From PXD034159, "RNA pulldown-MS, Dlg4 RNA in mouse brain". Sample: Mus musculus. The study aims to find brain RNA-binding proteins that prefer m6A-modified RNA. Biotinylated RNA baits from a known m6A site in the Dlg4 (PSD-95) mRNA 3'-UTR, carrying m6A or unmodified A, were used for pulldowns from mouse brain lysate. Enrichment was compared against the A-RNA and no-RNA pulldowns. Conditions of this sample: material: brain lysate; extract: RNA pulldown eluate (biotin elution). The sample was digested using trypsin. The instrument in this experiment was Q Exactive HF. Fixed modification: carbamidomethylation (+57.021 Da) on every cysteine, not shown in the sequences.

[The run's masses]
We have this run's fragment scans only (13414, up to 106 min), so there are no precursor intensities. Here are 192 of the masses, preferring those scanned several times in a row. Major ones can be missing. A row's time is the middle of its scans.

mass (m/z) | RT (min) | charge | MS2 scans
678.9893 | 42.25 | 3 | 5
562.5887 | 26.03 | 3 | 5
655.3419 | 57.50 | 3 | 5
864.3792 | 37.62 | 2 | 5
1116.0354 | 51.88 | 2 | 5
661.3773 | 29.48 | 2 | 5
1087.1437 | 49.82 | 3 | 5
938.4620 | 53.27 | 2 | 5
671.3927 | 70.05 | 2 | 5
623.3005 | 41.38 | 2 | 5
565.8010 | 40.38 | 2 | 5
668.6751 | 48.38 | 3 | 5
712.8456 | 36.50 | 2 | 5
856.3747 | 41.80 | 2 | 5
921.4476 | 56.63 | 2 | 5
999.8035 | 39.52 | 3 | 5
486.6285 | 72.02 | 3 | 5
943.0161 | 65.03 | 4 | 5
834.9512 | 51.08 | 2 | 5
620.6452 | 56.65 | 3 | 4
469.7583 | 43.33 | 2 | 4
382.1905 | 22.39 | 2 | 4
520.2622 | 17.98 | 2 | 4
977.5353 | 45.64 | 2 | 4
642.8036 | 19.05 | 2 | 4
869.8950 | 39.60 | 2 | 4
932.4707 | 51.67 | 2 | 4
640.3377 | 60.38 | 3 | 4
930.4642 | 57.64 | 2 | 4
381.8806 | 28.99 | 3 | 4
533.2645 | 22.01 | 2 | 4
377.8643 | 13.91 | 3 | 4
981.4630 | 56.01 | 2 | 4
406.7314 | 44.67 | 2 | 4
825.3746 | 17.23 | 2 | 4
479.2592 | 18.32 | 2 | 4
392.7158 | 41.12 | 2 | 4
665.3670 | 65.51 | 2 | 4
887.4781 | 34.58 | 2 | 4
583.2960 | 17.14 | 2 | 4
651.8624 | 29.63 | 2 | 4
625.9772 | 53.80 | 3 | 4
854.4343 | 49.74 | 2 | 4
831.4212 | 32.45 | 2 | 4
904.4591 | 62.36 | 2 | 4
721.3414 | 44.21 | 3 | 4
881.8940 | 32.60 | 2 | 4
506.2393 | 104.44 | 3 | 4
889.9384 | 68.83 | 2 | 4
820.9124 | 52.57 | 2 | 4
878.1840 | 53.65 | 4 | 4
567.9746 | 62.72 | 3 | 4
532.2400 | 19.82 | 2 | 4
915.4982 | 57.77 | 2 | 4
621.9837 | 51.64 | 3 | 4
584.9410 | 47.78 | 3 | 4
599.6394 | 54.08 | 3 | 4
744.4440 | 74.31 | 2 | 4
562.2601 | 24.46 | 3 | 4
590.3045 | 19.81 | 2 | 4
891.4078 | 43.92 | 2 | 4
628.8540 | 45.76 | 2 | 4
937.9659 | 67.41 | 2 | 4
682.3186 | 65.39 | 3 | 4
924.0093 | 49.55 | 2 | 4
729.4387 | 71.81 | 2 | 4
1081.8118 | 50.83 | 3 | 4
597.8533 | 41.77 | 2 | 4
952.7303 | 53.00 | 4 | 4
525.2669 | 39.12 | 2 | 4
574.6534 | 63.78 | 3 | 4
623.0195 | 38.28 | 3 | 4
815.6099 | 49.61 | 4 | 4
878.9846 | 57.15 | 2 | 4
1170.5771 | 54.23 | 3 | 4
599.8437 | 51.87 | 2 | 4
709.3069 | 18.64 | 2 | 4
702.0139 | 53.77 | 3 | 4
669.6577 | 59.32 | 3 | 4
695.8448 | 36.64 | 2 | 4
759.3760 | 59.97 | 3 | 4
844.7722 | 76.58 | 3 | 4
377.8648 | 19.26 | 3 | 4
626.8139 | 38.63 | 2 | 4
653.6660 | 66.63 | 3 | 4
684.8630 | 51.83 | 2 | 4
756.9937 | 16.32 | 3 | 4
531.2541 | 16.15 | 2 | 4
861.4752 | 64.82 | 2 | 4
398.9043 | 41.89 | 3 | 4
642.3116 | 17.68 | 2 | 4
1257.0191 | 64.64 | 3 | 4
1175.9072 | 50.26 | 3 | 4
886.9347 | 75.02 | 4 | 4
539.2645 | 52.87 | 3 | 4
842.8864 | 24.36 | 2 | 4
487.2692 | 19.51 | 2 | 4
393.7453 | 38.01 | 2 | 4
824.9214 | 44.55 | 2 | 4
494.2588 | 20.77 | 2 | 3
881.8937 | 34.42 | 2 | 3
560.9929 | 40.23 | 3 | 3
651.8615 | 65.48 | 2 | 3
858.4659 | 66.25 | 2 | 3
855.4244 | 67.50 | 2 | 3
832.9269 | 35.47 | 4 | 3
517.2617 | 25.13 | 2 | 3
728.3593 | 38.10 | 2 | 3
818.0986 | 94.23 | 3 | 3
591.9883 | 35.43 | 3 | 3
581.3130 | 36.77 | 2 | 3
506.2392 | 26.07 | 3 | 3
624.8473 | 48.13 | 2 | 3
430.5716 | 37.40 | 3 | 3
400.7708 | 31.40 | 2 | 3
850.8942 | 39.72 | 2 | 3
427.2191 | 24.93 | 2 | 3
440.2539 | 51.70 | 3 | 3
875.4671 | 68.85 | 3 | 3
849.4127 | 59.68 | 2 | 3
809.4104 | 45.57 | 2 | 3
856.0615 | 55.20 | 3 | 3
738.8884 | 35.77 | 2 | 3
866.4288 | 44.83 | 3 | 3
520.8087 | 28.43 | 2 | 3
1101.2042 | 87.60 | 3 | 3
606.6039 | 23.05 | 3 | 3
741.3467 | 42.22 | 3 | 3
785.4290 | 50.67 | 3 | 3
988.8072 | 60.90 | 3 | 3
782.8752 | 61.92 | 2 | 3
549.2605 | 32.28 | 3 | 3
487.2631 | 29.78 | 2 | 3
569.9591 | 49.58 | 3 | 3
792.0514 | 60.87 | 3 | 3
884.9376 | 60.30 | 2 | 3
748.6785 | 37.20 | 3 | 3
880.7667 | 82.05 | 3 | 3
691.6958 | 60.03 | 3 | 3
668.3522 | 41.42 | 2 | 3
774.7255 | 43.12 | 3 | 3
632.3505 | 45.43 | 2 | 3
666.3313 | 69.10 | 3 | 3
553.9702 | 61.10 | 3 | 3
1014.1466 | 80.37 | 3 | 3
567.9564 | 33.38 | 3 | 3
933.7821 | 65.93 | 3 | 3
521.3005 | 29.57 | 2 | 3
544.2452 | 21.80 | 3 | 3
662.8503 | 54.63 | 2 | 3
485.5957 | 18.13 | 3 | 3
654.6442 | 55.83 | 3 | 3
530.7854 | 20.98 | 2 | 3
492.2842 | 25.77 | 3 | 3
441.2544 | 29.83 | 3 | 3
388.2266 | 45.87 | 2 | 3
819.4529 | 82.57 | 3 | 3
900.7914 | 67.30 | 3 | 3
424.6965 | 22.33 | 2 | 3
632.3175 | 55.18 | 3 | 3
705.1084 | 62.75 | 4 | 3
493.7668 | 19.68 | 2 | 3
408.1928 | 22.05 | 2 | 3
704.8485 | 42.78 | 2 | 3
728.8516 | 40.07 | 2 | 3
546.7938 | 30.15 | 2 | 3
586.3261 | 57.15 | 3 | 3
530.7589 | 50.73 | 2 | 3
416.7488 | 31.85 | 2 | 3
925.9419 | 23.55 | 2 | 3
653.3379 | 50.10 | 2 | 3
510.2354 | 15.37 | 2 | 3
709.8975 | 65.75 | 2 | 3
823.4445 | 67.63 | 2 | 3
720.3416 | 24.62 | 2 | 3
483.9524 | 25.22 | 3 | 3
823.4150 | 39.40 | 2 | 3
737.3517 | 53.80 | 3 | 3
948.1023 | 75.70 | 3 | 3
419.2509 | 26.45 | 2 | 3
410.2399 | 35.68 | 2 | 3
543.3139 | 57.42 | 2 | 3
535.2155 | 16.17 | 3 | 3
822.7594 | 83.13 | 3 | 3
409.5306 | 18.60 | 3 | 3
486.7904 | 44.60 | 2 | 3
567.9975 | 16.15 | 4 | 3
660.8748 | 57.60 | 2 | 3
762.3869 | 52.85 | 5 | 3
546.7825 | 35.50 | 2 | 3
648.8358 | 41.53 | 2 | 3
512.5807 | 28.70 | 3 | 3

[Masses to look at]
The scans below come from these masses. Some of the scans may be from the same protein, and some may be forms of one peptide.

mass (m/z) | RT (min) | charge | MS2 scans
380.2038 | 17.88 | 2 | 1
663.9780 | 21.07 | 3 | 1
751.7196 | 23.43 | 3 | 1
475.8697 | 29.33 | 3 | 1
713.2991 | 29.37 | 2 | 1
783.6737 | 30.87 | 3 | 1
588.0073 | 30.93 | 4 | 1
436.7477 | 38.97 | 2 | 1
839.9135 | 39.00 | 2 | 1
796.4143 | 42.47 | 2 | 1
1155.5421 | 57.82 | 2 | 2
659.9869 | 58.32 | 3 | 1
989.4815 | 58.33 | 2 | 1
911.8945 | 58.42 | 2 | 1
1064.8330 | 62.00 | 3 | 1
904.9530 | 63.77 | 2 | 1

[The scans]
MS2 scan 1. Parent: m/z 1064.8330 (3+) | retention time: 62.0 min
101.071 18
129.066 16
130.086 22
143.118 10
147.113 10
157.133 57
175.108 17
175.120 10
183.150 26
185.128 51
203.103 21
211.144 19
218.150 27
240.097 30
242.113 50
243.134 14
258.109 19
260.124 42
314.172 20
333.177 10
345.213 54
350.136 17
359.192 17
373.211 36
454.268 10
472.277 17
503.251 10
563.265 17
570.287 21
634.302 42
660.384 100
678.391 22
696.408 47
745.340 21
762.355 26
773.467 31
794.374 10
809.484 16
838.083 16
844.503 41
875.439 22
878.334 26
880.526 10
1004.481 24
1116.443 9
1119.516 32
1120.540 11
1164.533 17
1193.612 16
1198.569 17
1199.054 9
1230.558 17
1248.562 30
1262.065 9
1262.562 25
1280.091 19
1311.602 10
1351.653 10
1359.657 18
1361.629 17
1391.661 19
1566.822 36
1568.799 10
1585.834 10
Potential peptides:
* ALEQQVEEM(ox)RTQLEELEDELQATEDAK at M+1, high
Explained peaks:
mz,ion
147.113,y1
218.150,y2
333.177,y3
563.265,y5
634.302,y6
762.355,y7
875.439,y8
1004.481,y9
1119.516,y10
1248.562,y11
1361.629,y12
1262.065,y21^2
1311.602,y22^2
185.128,b2
314.172,b3
570.287,b5
1230.558,b10
130.086,y1-17
745.340,y7-17
157.133,a2
101.071,immonium Q
1262.562,y21^2 13C

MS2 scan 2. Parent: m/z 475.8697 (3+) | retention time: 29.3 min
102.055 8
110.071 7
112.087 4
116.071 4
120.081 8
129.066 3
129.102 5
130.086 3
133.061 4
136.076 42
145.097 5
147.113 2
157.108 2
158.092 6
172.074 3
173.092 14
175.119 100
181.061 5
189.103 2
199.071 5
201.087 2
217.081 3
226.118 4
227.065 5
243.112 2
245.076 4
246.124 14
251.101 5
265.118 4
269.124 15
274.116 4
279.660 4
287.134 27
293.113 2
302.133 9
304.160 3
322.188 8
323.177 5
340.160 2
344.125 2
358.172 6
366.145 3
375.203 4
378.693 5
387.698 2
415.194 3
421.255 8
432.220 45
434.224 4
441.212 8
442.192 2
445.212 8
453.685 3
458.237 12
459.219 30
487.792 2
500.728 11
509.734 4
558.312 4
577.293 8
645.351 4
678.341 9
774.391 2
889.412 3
Potential peptides:
* EDYEDESHVFR, very high
Explained peaks:
mz,ion
175.119,y1
322.188,y2
421.255,y3
558.312,y4
279.660,y4^2
645.351,y5
323.177,y5^2
774.391,y6
387.698,y6^2
889.412,y7
445.212,y7^2
509.734,y8^2
340.160,y8^3
245.076,b2
157.108,y1-18
158.092,y1-17
378.693,y6-18^2
500.728,y8-18^2
227.065,b2-18
102.055,a1
217.081,a2
265.118,internal-YE-28
293.113,internal-YE
110.071,immonium H
112.087,immonium R-17
120.081,immonium F
136.076,immonium Y

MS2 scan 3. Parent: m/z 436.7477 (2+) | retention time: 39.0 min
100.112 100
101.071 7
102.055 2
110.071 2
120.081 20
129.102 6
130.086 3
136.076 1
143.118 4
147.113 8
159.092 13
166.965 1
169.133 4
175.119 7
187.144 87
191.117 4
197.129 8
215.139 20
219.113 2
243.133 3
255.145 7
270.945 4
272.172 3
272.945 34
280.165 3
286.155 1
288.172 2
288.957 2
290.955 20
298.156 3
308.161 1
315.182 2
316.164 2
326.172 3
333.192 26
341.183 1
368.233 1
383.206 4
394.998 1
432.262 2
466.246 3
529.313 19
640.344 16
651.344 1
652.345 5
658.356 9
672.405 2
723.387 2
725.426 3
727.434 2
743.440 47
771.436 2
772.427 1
Potential peptides:
* TLEPVWK, very high
Explained peaks:
mz,ion
147.113,y1
333.192,y2
432.262,y3
529.313,y4
658.356,y5
771.436,y6
215.139,b2
129.102,y1-18
130.086,y1-17
315.182,y2-18
316.164,y2-17
640.344,y5-18
197.129,b2-18
326.172,b3-18
187.144,a2
243.133,internal-LE
286.155,internal-VW
383.206,internal-PVW
102.055,immonium E
159.092,immonium W

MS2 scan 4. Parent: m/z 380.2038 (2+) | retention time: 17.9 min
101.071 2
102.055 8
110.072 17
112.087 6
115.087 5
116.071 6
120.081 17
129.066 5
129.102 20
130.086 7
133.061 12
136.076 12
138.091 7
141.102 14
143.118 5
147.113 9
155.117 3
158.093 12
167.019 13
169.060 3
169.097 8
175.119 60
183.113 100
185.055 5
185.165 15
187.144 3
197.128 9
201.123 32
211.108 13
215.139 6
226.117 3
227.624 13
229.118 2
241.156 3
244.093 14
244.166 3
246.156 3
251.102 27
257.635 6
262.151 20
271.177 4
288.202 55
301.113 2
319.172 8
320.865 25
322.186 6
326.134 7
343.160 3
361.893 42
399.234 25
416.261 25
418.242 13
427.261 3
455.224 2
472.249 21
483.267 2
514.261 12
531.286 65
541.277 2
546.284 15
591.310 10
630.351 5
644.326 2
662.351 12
Potential peptides:
* TVSPEAR, high
Explained peaks:
mz,ion
175.119,y1
246.156,y2
472.249,y4
201.123,b2
158.093,y1-17
455.224,y4-17
227.624,y4-18^2
541.277,y5-18
183.113,b2-18
102.055,immonium E
112.087,immonium R-17

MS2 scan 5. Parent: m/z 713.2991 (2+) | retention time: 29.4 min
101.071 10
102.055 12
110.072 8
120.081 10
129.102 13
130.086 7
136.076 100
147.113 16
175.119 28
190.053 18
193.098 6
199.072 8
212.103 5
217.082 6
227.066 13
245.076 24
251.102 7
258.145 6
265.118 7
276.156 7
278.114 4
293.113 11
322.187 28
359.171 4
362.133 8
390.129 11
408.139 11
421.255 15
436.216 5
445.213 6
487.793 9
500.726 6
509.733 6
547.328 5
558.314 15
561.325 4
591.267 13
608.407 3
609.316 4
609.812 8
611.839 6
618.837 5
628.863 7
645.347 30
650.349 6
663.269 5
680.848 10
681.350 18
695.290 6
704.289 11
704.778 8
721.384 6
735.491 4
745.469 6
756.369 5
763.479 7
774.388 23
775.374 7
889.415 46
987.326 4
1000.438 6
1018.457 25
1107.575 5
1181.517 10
Same neutral mass as scan 2, in a different charge state and at about the same time. Recurring here: scan 2's y2, y3, y4, y5, y6, y7, y7^2 and y8^2.
Potential peptides:
* EDYEDESHVFR, very high
Explained peaks:
mz,ion
175.119,y1
322.187,y2
421.255,y3
558.314,y4
645.347,y5
774.388,y6
889.415,y7
445.213,y7^2
1018.457,y8
509.733,y8^2
1181.517,y9
591.267,y9^2
245.076,b2
408.139,b3
1000.438,y8-18
500.726,y8-18^2
227.066,b2-18
390.129,b3-18
987.326,b8-18
102.055,a1
217.082,a2
704.289,p-18^2
265.118,internal-YE-28
293.113,internal-YE
110.072,immonium H
120.081,immonium F
136.076,immonium Y

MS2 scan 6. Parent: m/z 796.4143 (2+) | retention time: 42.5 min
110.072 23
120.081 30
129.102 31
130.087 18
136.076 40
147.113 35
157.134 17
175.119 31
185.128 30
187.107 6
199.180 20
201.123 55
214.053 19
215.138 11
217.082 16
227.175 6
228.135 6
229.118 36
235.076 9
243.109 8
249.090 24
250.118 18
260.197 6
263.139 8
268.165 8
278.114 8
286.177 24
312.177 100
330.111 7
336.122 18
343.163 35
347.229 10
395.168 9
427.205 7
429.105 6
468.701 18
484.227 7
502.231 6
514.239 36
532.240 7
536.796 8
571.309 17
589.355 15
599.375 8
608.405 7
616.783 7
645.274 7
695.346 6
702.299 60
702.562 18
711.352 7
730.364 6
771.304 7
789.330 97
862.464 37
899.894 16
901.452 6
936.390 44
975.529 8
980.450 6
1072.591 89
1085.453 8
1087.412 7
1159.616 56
Potential peptides:
* LATM(ox)SPIGTDLETVK, very high
Explained peaks:
mz,ion
147.113,y1
347.229,y3
589.355,y5
862.464,y8
975.529,y9
1072.591,y10
536.796,y10^2
1159.616,y11
185.128,b2
286.177,b3
129.102,y1-18
130.087,y1-17
571.309,y11-18^2
695.346,y13-18^2
268.165,b3-18
502.231,b5-18
157.134,a2
336.122,internal-TM(ox)S

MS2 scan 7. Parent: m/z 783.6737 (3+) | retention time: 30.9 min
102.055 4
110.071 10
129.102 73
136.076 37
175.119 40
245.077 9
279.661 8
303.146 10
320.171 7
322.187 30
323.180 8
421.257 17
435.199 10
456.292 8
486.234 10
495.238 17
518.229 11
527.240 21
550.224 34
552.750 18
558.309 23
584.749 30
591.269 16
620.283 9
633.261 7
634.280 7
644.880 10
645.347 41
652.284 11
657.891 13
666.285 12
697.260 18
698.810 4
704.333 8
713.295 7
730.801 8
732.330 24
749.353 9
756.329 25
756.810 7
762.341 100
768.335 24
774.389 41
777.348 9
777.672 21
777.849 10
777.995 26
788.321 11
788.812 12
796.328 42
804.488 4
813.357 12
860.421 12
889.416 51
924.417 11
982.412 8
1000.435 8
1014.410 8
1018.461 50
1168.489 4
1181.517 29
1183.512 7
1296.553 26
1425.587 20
Against scan 2, the neutral mass is about 923.41 Da heavier. Shared peaks include that scan's y2, y3, y4, y4^2, y5, y5^2, y6 and y7. Shifted by that mass: scan 2's b2 to 1168.489 (b9 here).
Potential peptides:
* YRDDM(ox)VKEDYEDESHVFR, very high
Explained peaks:
mz,ion
175.119,y1
322.187,y2
421.257,y3
558.309,y4
279.661,y4^2
645.347,y5
323.180,y5^2
774.389,y6
889.416,y7
1018.461,y8
1181.517,y9
591.269,y9^2
1296.553,y10
1425.587,y11
713.295,y11^2
777.348,y12^2
320.171,b2
435.199,b3
550.224,b4
697.260,b5
796.328,b6
924.417,b7
527.240,b8^2
1168.489,b9
584.749,b9^2
666.285,b10^2
730.801,b11^2
788.321,b12^2
1014.410,b16^2
1000.435,y8-18
768.335,y12-18^2
303.146,b2-17
633.261,b5-64
732.330,b6-64
860.421,b7-64
518.229,b8-18^2
762.341,p-64^3
777.672,p-18^3
777.995,p-17^3
245.077,internal-ED
102.055,immonium E
110.071,immonium H
136.076,immonium Y
777.849,y12^2 13C

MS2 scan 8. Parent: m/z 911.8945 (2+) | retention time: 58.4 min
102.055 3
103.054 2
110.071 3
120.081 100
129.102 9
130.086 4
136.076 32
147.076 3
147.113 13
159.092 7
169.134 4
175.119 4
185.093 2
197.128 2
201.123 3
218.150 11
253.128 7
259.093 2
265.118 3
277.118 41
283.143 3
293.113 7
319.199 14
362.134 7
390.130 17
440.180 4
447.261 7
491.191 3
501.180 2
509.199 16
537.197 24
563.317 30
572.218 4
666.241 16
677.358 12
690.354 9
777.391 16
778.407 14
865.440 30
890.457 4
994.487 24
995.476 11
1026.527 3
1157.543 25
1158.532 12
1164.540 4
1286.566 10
Potential peptides:
* (pyro)-QDYFEYESTNPFTAK, very high
Explained peaks:
mz,ion
147.113,y1
218.150,y2
319.199,y3
563.317,y5
677.358,y6
778.407,y7
865.440,y8
994.487,y9
1157.543,y10
390.130,b3
537.197,b4
666.241,b5
129.102,y1-18
130.086,y1-17
201.123,y2-17
362.134,a3
509.199,a4
265.118,internal-EY-28
277.118,internal-FE
293.113,internal-EY
440.180,internal-YFE
102.055,immonium E
120.081,immonium F
136.076,immonium Y

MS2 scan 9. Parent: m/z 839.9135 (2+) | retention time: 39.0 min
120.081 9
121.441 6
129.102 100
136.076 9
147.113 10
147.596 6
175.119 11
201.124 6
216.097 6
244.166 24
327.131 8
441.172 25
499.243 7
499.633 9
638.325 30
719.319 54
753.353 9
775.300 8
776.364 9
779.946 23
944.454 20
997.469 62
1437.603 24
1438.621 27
Potential peptides:
* KIPDNNPFDATAGYR, high
Explained peaks:
mz,ion
175.119,y1
638.325,y6
753.353,y7
997.469,y9
499.243,y9^2
719.319,y13^2
327.131,internal-PDN
441.172,internal-PDNN
120.081,immonium F
136.076,immonium Y

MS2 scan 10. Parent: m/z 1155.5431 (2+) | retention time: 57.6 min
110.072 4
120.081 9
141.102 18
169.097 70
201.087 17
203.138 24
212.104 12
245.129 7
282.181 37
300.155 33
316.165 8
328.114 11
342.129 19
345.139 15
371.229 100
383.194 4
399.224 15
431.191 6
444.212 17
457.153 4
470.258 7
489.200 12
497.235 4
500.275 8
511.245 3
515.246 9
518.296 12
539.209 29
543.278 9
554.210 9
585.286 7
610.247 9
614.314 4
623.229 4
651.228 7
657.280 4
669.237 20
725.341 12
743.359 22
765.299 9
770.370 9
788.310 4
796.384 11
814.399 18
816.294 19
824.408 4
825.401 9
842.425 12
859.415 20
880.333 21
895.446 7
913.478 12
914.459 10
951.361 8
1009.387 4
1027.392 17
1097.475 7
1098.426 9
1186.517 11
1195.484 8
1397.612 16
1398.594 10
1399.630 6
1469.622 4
Potential peptides:
* AEVVTQDVAPNPDDPEDFPALA, very high
Explained peaks:
mz,ion
203.138,y2
371.229,y4
518.296,y5
859.415,y8
1186.517,y11
1397.612,y13
201.087,b2
300.155,b3
399.224,b4
500.275,b5
743.359,b7
842.425,b8
913.478,b9
725.341,b7-18
824.408,b8-18
825.401,b8-17
895.446,b9-18
282.181,internal-PAL
316.165,internal-FPA
328.114,internal-PDD
342.129,internal-DPE
345.139,internal-TQD
383.194,internal-DVAP
431.191,internal-DFPA
444.212,internal-VTQD
457.153,internal-DDPE
489.200,internal-PEDF
539.209,internal-PNPDD
554.210,internal-PDDPE
669.237,internal-PDDPED
120.081,immonium F

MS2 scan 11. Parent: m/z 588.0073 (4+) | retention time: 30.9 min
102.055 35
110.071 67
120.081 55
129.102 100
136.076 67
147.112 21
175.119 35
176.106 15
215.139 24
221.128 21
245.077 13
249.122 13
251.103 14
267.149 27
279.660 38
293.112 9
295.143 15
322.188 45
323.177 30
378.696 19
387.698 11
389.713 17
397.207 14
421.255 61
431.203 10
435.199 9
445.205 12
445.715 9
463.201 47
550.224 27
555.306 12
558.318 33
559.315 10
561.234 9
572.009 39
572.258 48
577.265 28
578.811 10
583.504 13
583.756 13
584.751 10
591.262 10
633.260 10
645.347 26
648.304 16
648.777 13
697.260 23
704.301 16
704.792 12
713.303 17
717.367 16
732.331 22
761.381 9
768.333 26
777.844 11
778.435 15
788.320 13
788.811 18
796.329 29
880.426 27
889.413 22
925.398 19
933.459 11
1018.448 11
The same neutral mass as scan 7, at another charge and at about the same time. Shared peaks include scan 7's y4, y4^2, y5, y5^2, y7, y8, y9^2 and y11^2.
Potential peptides:
* YRDDM(ox)VKEDYEDESHVFR, very high
Explained peaks:
mz,ion
175.119,y1
322.188,y2
421.255,y3
558.318,y4
279.660,y4^2
645.347,y5
323.177,y5^2
387.698,y6^2
889.413,y7
445.205,y7^2
1018.448,y8
591.262,y9^2
648.777,y10^2
713.303,y11^2
435.199,b3
550.224,b4
697.260,b5
796.329,b6
584.751,b9^2
788.320,b12^2
378.696,y6-18^2
704.301,y11-18^2
704.792,y11-17^2
768.333,y12-18^2
633.260,b5-64
732.331,b6-64
572.009,p-64^4
583.504,p-18^4
583.756,p-17^4
245.077,internal-ED
293.112,internal-YE
102.055,immonium E
110.071,immonium H
120.081,immonium F
136.076,immonium Y
572.258,p-64^4 13C

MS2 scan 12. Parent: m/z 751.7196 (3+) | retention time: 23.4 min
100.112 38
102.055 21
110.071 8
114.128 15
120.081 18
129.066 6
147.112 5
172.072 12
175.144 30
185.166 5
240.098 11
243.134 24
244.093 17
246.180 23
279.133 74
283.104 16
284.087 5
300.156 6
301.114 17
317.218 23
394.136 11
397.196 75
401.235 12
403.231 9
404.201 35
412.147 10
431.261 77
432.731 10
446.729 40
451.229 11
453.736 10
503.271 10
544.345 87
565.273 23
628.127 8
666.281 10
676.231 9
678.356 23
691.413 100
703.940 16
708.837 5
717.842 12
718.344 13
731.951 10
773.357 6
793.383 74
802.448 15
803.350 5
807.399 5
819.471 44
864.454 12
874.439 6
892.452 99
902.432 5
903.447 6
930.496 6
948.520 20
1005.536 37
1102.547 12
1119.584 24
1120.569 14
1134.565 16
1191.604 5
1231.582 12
Potential peptides: not identified

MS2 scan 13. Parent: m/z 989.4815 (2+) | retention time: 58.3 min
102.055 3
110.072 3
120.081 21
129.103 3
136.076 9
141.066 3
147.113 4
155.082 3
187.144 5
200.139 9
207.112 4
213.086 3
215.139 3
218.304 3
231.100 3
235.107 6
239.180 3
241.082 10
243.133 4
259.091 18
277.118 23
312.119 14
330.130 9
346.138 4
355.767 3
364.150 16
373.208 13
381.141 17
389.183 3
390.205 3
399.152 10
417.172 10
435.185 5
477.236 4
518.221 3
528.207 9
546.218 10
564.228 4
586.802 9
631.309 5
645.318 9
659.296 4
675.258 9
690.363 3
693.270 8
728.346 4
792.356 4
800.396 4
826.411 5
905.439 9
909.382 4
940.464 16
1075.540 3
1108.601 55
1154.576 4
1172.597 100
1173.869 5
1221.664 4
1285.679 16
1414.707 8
Potential peptides:
* EEASFELPGLLM(ox)QGSPEK, very high
Explained peaks:
mz,ion
147.113,y1
373.208,y3
645.318,y6
792.356,y7
905.439,y8
1075.540,y10
1172.597,y11
586.802,y11^2
1285.679,y12
1414.707,y13
259.091,b2
330.130,b3
564.228,b5
693.270,b6
129.103,y1-18
1108.601,y11-64
1154.576,y11-18
241.082,b2-18
312.119,b3-18
399.152,b4-18
546.218,b5-18
675.258,b6-18
102.055,a1
231.100,a2
155.082,internal-PG
207.112,internal-SF-28
215.139,internal-EL-28
235.107,internal-SF
243.133,internal-EL
277.118,internal-FE
346.138,internal-SFE-18
364.150,internal-SFE
389.183,internal-LM(ox)Q
390.205,internal-FEL
435.185,internal-EASF
477.236,internal-SFEL
120.081,immonium F

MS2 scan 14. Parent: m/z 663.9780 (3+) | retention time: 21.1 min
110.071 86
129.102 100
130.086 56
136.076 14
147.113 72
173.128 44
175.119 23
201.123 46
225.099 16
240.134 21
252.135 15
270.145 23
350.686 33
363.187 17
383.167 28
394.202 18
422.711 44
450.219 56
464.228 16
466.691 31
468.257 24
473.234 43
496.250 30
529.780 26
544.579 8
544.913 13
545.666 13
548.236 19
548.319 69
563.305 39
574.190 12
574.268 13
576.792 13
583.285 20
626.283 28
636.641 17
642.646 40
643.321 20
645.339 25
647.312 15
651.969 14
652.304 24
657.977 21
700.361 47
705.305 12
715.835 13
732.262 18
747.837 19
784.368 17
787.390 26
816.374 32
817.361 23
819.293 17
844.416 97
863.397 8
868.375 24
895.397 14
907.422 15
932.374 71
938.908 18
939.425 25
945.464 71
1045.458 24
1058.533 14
Potential peptides:
* LSSAHSM(ox)SDLTGSHLSSEK, very high
Explained peaks:
mz,ion
147.113,y1
363.187,y3
450.219,y4
563.305,y5
700.361,y6
350.686,y6^2
787.390,y7
394.202,y7^2
844.416,y8
422.711,y8^2
945.464,y9
473.234,y9^2
1058.533,y10
529.780,y10^2
747.837,y14^2
816.374,y15^2
895.397,y17^2
938.908,y18^2
626.283,y18^3
201.123,b2
496.250,b5
583.285,b6
817.361,b8
932.374,b9
466.691,b9^2
1045.458,b10
129.102,y1-18
130.086,y1-17
464.228,y9-18^2
784.368,y15-64^2
270.145,b3-18
868.375,b9-64
705.305,b14-18^2
173.128,a2
468.257,a5
642.646,p-64^3
657.977,p-18^3
225.099,internal-HS
383.167,internal-SSAH
110.071,immonium H

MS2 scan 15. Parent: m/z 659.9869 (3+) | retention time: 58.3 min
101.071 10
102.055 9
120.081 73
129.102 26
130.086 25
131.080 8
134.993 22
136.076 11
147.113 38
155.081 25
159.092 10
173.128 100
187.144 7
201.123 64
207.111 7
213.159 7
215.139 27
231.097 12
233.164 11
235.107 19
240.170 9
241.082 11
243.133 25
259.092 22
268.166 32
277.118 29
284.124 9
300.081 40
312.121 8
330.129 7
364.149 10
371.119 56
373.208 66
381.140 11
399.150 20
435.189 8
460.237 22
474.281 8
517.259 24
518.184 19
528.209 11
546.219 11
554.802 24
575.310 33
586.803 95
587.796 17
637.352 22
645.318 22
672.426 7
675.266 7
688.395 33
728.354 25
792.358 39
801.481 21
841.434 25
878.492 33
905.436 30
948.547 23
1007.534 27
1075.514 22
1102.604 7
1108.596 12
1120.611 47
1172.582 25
The same neutral mass as scan 13, in a different charge state and at about the same time. Shared peaks include that scan's b3, y1, y3, y6, y7, y8, y11 and y11^2.
Potential peptides:
* EEASFELPGLLM(ox)QGSPEK, very high
Explained peaks:
mz,ion
147.113,y1
373.208,y3
460.237,y4
517.259,y5
645.318,y6
792.358,y7
905.436,y8
1172.582,y11
586.803,y11^2
259.092,b2
330.129,b3
129.102,y1-18
130.086,y1-17
728.354,y7-64
841.434,y8-64
1108.596,y11-64
554.802,y11-64^2
241.082,b2-18
312.121,b3-18
399.150,b4-18
546.219,b5-18
675.266,b6-18
102.055,a1
231.097,a2
268.166,internal-LPG
364.149,internal-SFE
435.189,internal-EASF
101.071,immonium Q
120.081,immonium F

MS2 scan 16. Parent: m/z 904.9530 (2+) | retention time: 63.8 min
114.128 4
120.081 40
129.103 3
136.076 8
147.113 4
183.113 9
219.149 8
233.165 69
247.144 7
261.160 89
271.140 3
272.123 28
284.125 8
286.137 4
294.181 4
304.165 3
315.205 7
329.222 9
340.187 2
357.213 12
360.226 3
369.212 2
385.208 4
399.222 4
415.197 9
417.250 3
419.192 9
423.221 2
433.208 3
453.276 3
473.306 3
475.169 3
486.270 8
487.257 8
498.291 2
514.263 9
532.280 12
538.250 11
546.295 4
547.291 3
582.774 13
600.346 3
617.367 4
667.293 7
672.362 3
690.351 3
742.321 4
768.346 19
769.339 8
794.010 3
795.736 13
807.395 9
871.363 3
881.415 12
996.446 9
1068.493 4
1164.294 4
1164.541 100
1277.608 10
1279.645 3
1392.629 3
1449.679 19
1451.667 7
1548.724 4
Potential peptides:
* LFVGNLPADITEDEFK at M+1, high
Explained peaks:
mz,ion
147.113,y1
294.181,y2
423.221,y3
538.250,y4
667.293,y5
768.346,y6
881.415,y7
996.446,y8
1164.541,y10
582.774,y10^2
1277.608,y11
261.160,b2
360.226,b3
417.250,b4
129.103,y1-18
514.263,b5-17
233.165,a2
219.149,internal-FV-28
247.144,internal-FV
271.140,internal-VGN
284.125,internal-PAD
304.165,internal-FVG
475.169,internal-TEDE
120.081,immonium F

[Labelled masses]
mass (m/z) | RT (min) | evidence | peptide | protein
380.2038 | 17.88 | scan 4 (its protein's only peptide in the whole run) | TVSPEAR | Rad50 (rests on one peptide)
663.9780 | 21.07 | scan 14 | LSSAHSM(ox)SDLTGSHLSSEK | Rab11fip2
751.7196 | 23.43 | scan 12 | unlabelled | -
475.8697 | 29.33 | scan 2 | EDYEDESHVFR | Habp4
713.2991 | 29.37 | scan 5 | EDYEDESHVFR | Habp4
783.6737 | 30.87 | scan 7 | YRDDM(ox)VKEDYEDESHVFR | Habp4
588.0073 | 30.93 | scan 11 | YRDDM(ox)VKEDYEDESHVFR | Habp4
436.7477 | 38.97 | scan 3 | TLEPVWK | Rab11fip2
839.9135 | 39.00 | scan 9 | KIPDNNPFDATAGYR | Rab11fip2
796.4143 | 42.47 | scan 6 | LATM(ox)SPIGTDLETVK | Dst
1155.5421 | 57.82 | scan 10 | AEVVTQDVAPNPDDPEDFPALA | Habp4
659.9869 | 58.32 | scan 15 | EEASFELPGLLM(ox)QGSPEK | Rab11fip2
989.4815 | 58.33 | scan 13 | EEASFELPGLLM(ox)QGSPEK | Rab11fip2
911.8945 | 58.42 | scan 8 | (pyro)-QDYFEYESTNPFTAK | Rab11fip2
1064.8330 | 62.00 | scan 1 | ALEQQVEEM(ox)RTQLEELEDELQATEDAK at M+1 | Myh10
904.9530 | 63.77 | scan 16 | LFVGNLPADITEDEFK at M+1 | Sfpq

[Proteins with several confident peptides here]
- Scans 2, 5, 7, 10 and 11: 3 peptides of Intracellular hyaluronan-binding protein 4 (Habp4, Q9JKS5). These scans cover residues 328-345 and 390-411 of its 411 residues.
- Scans 3, 8, 9, 13, 14 and 15: 5 peptides of Rab11 family-interacting protein 2 (Rab11fip2, G3XA57). These scans cover residues 55-79, 222-240, 397-411 and 435-449 of its 512 residues.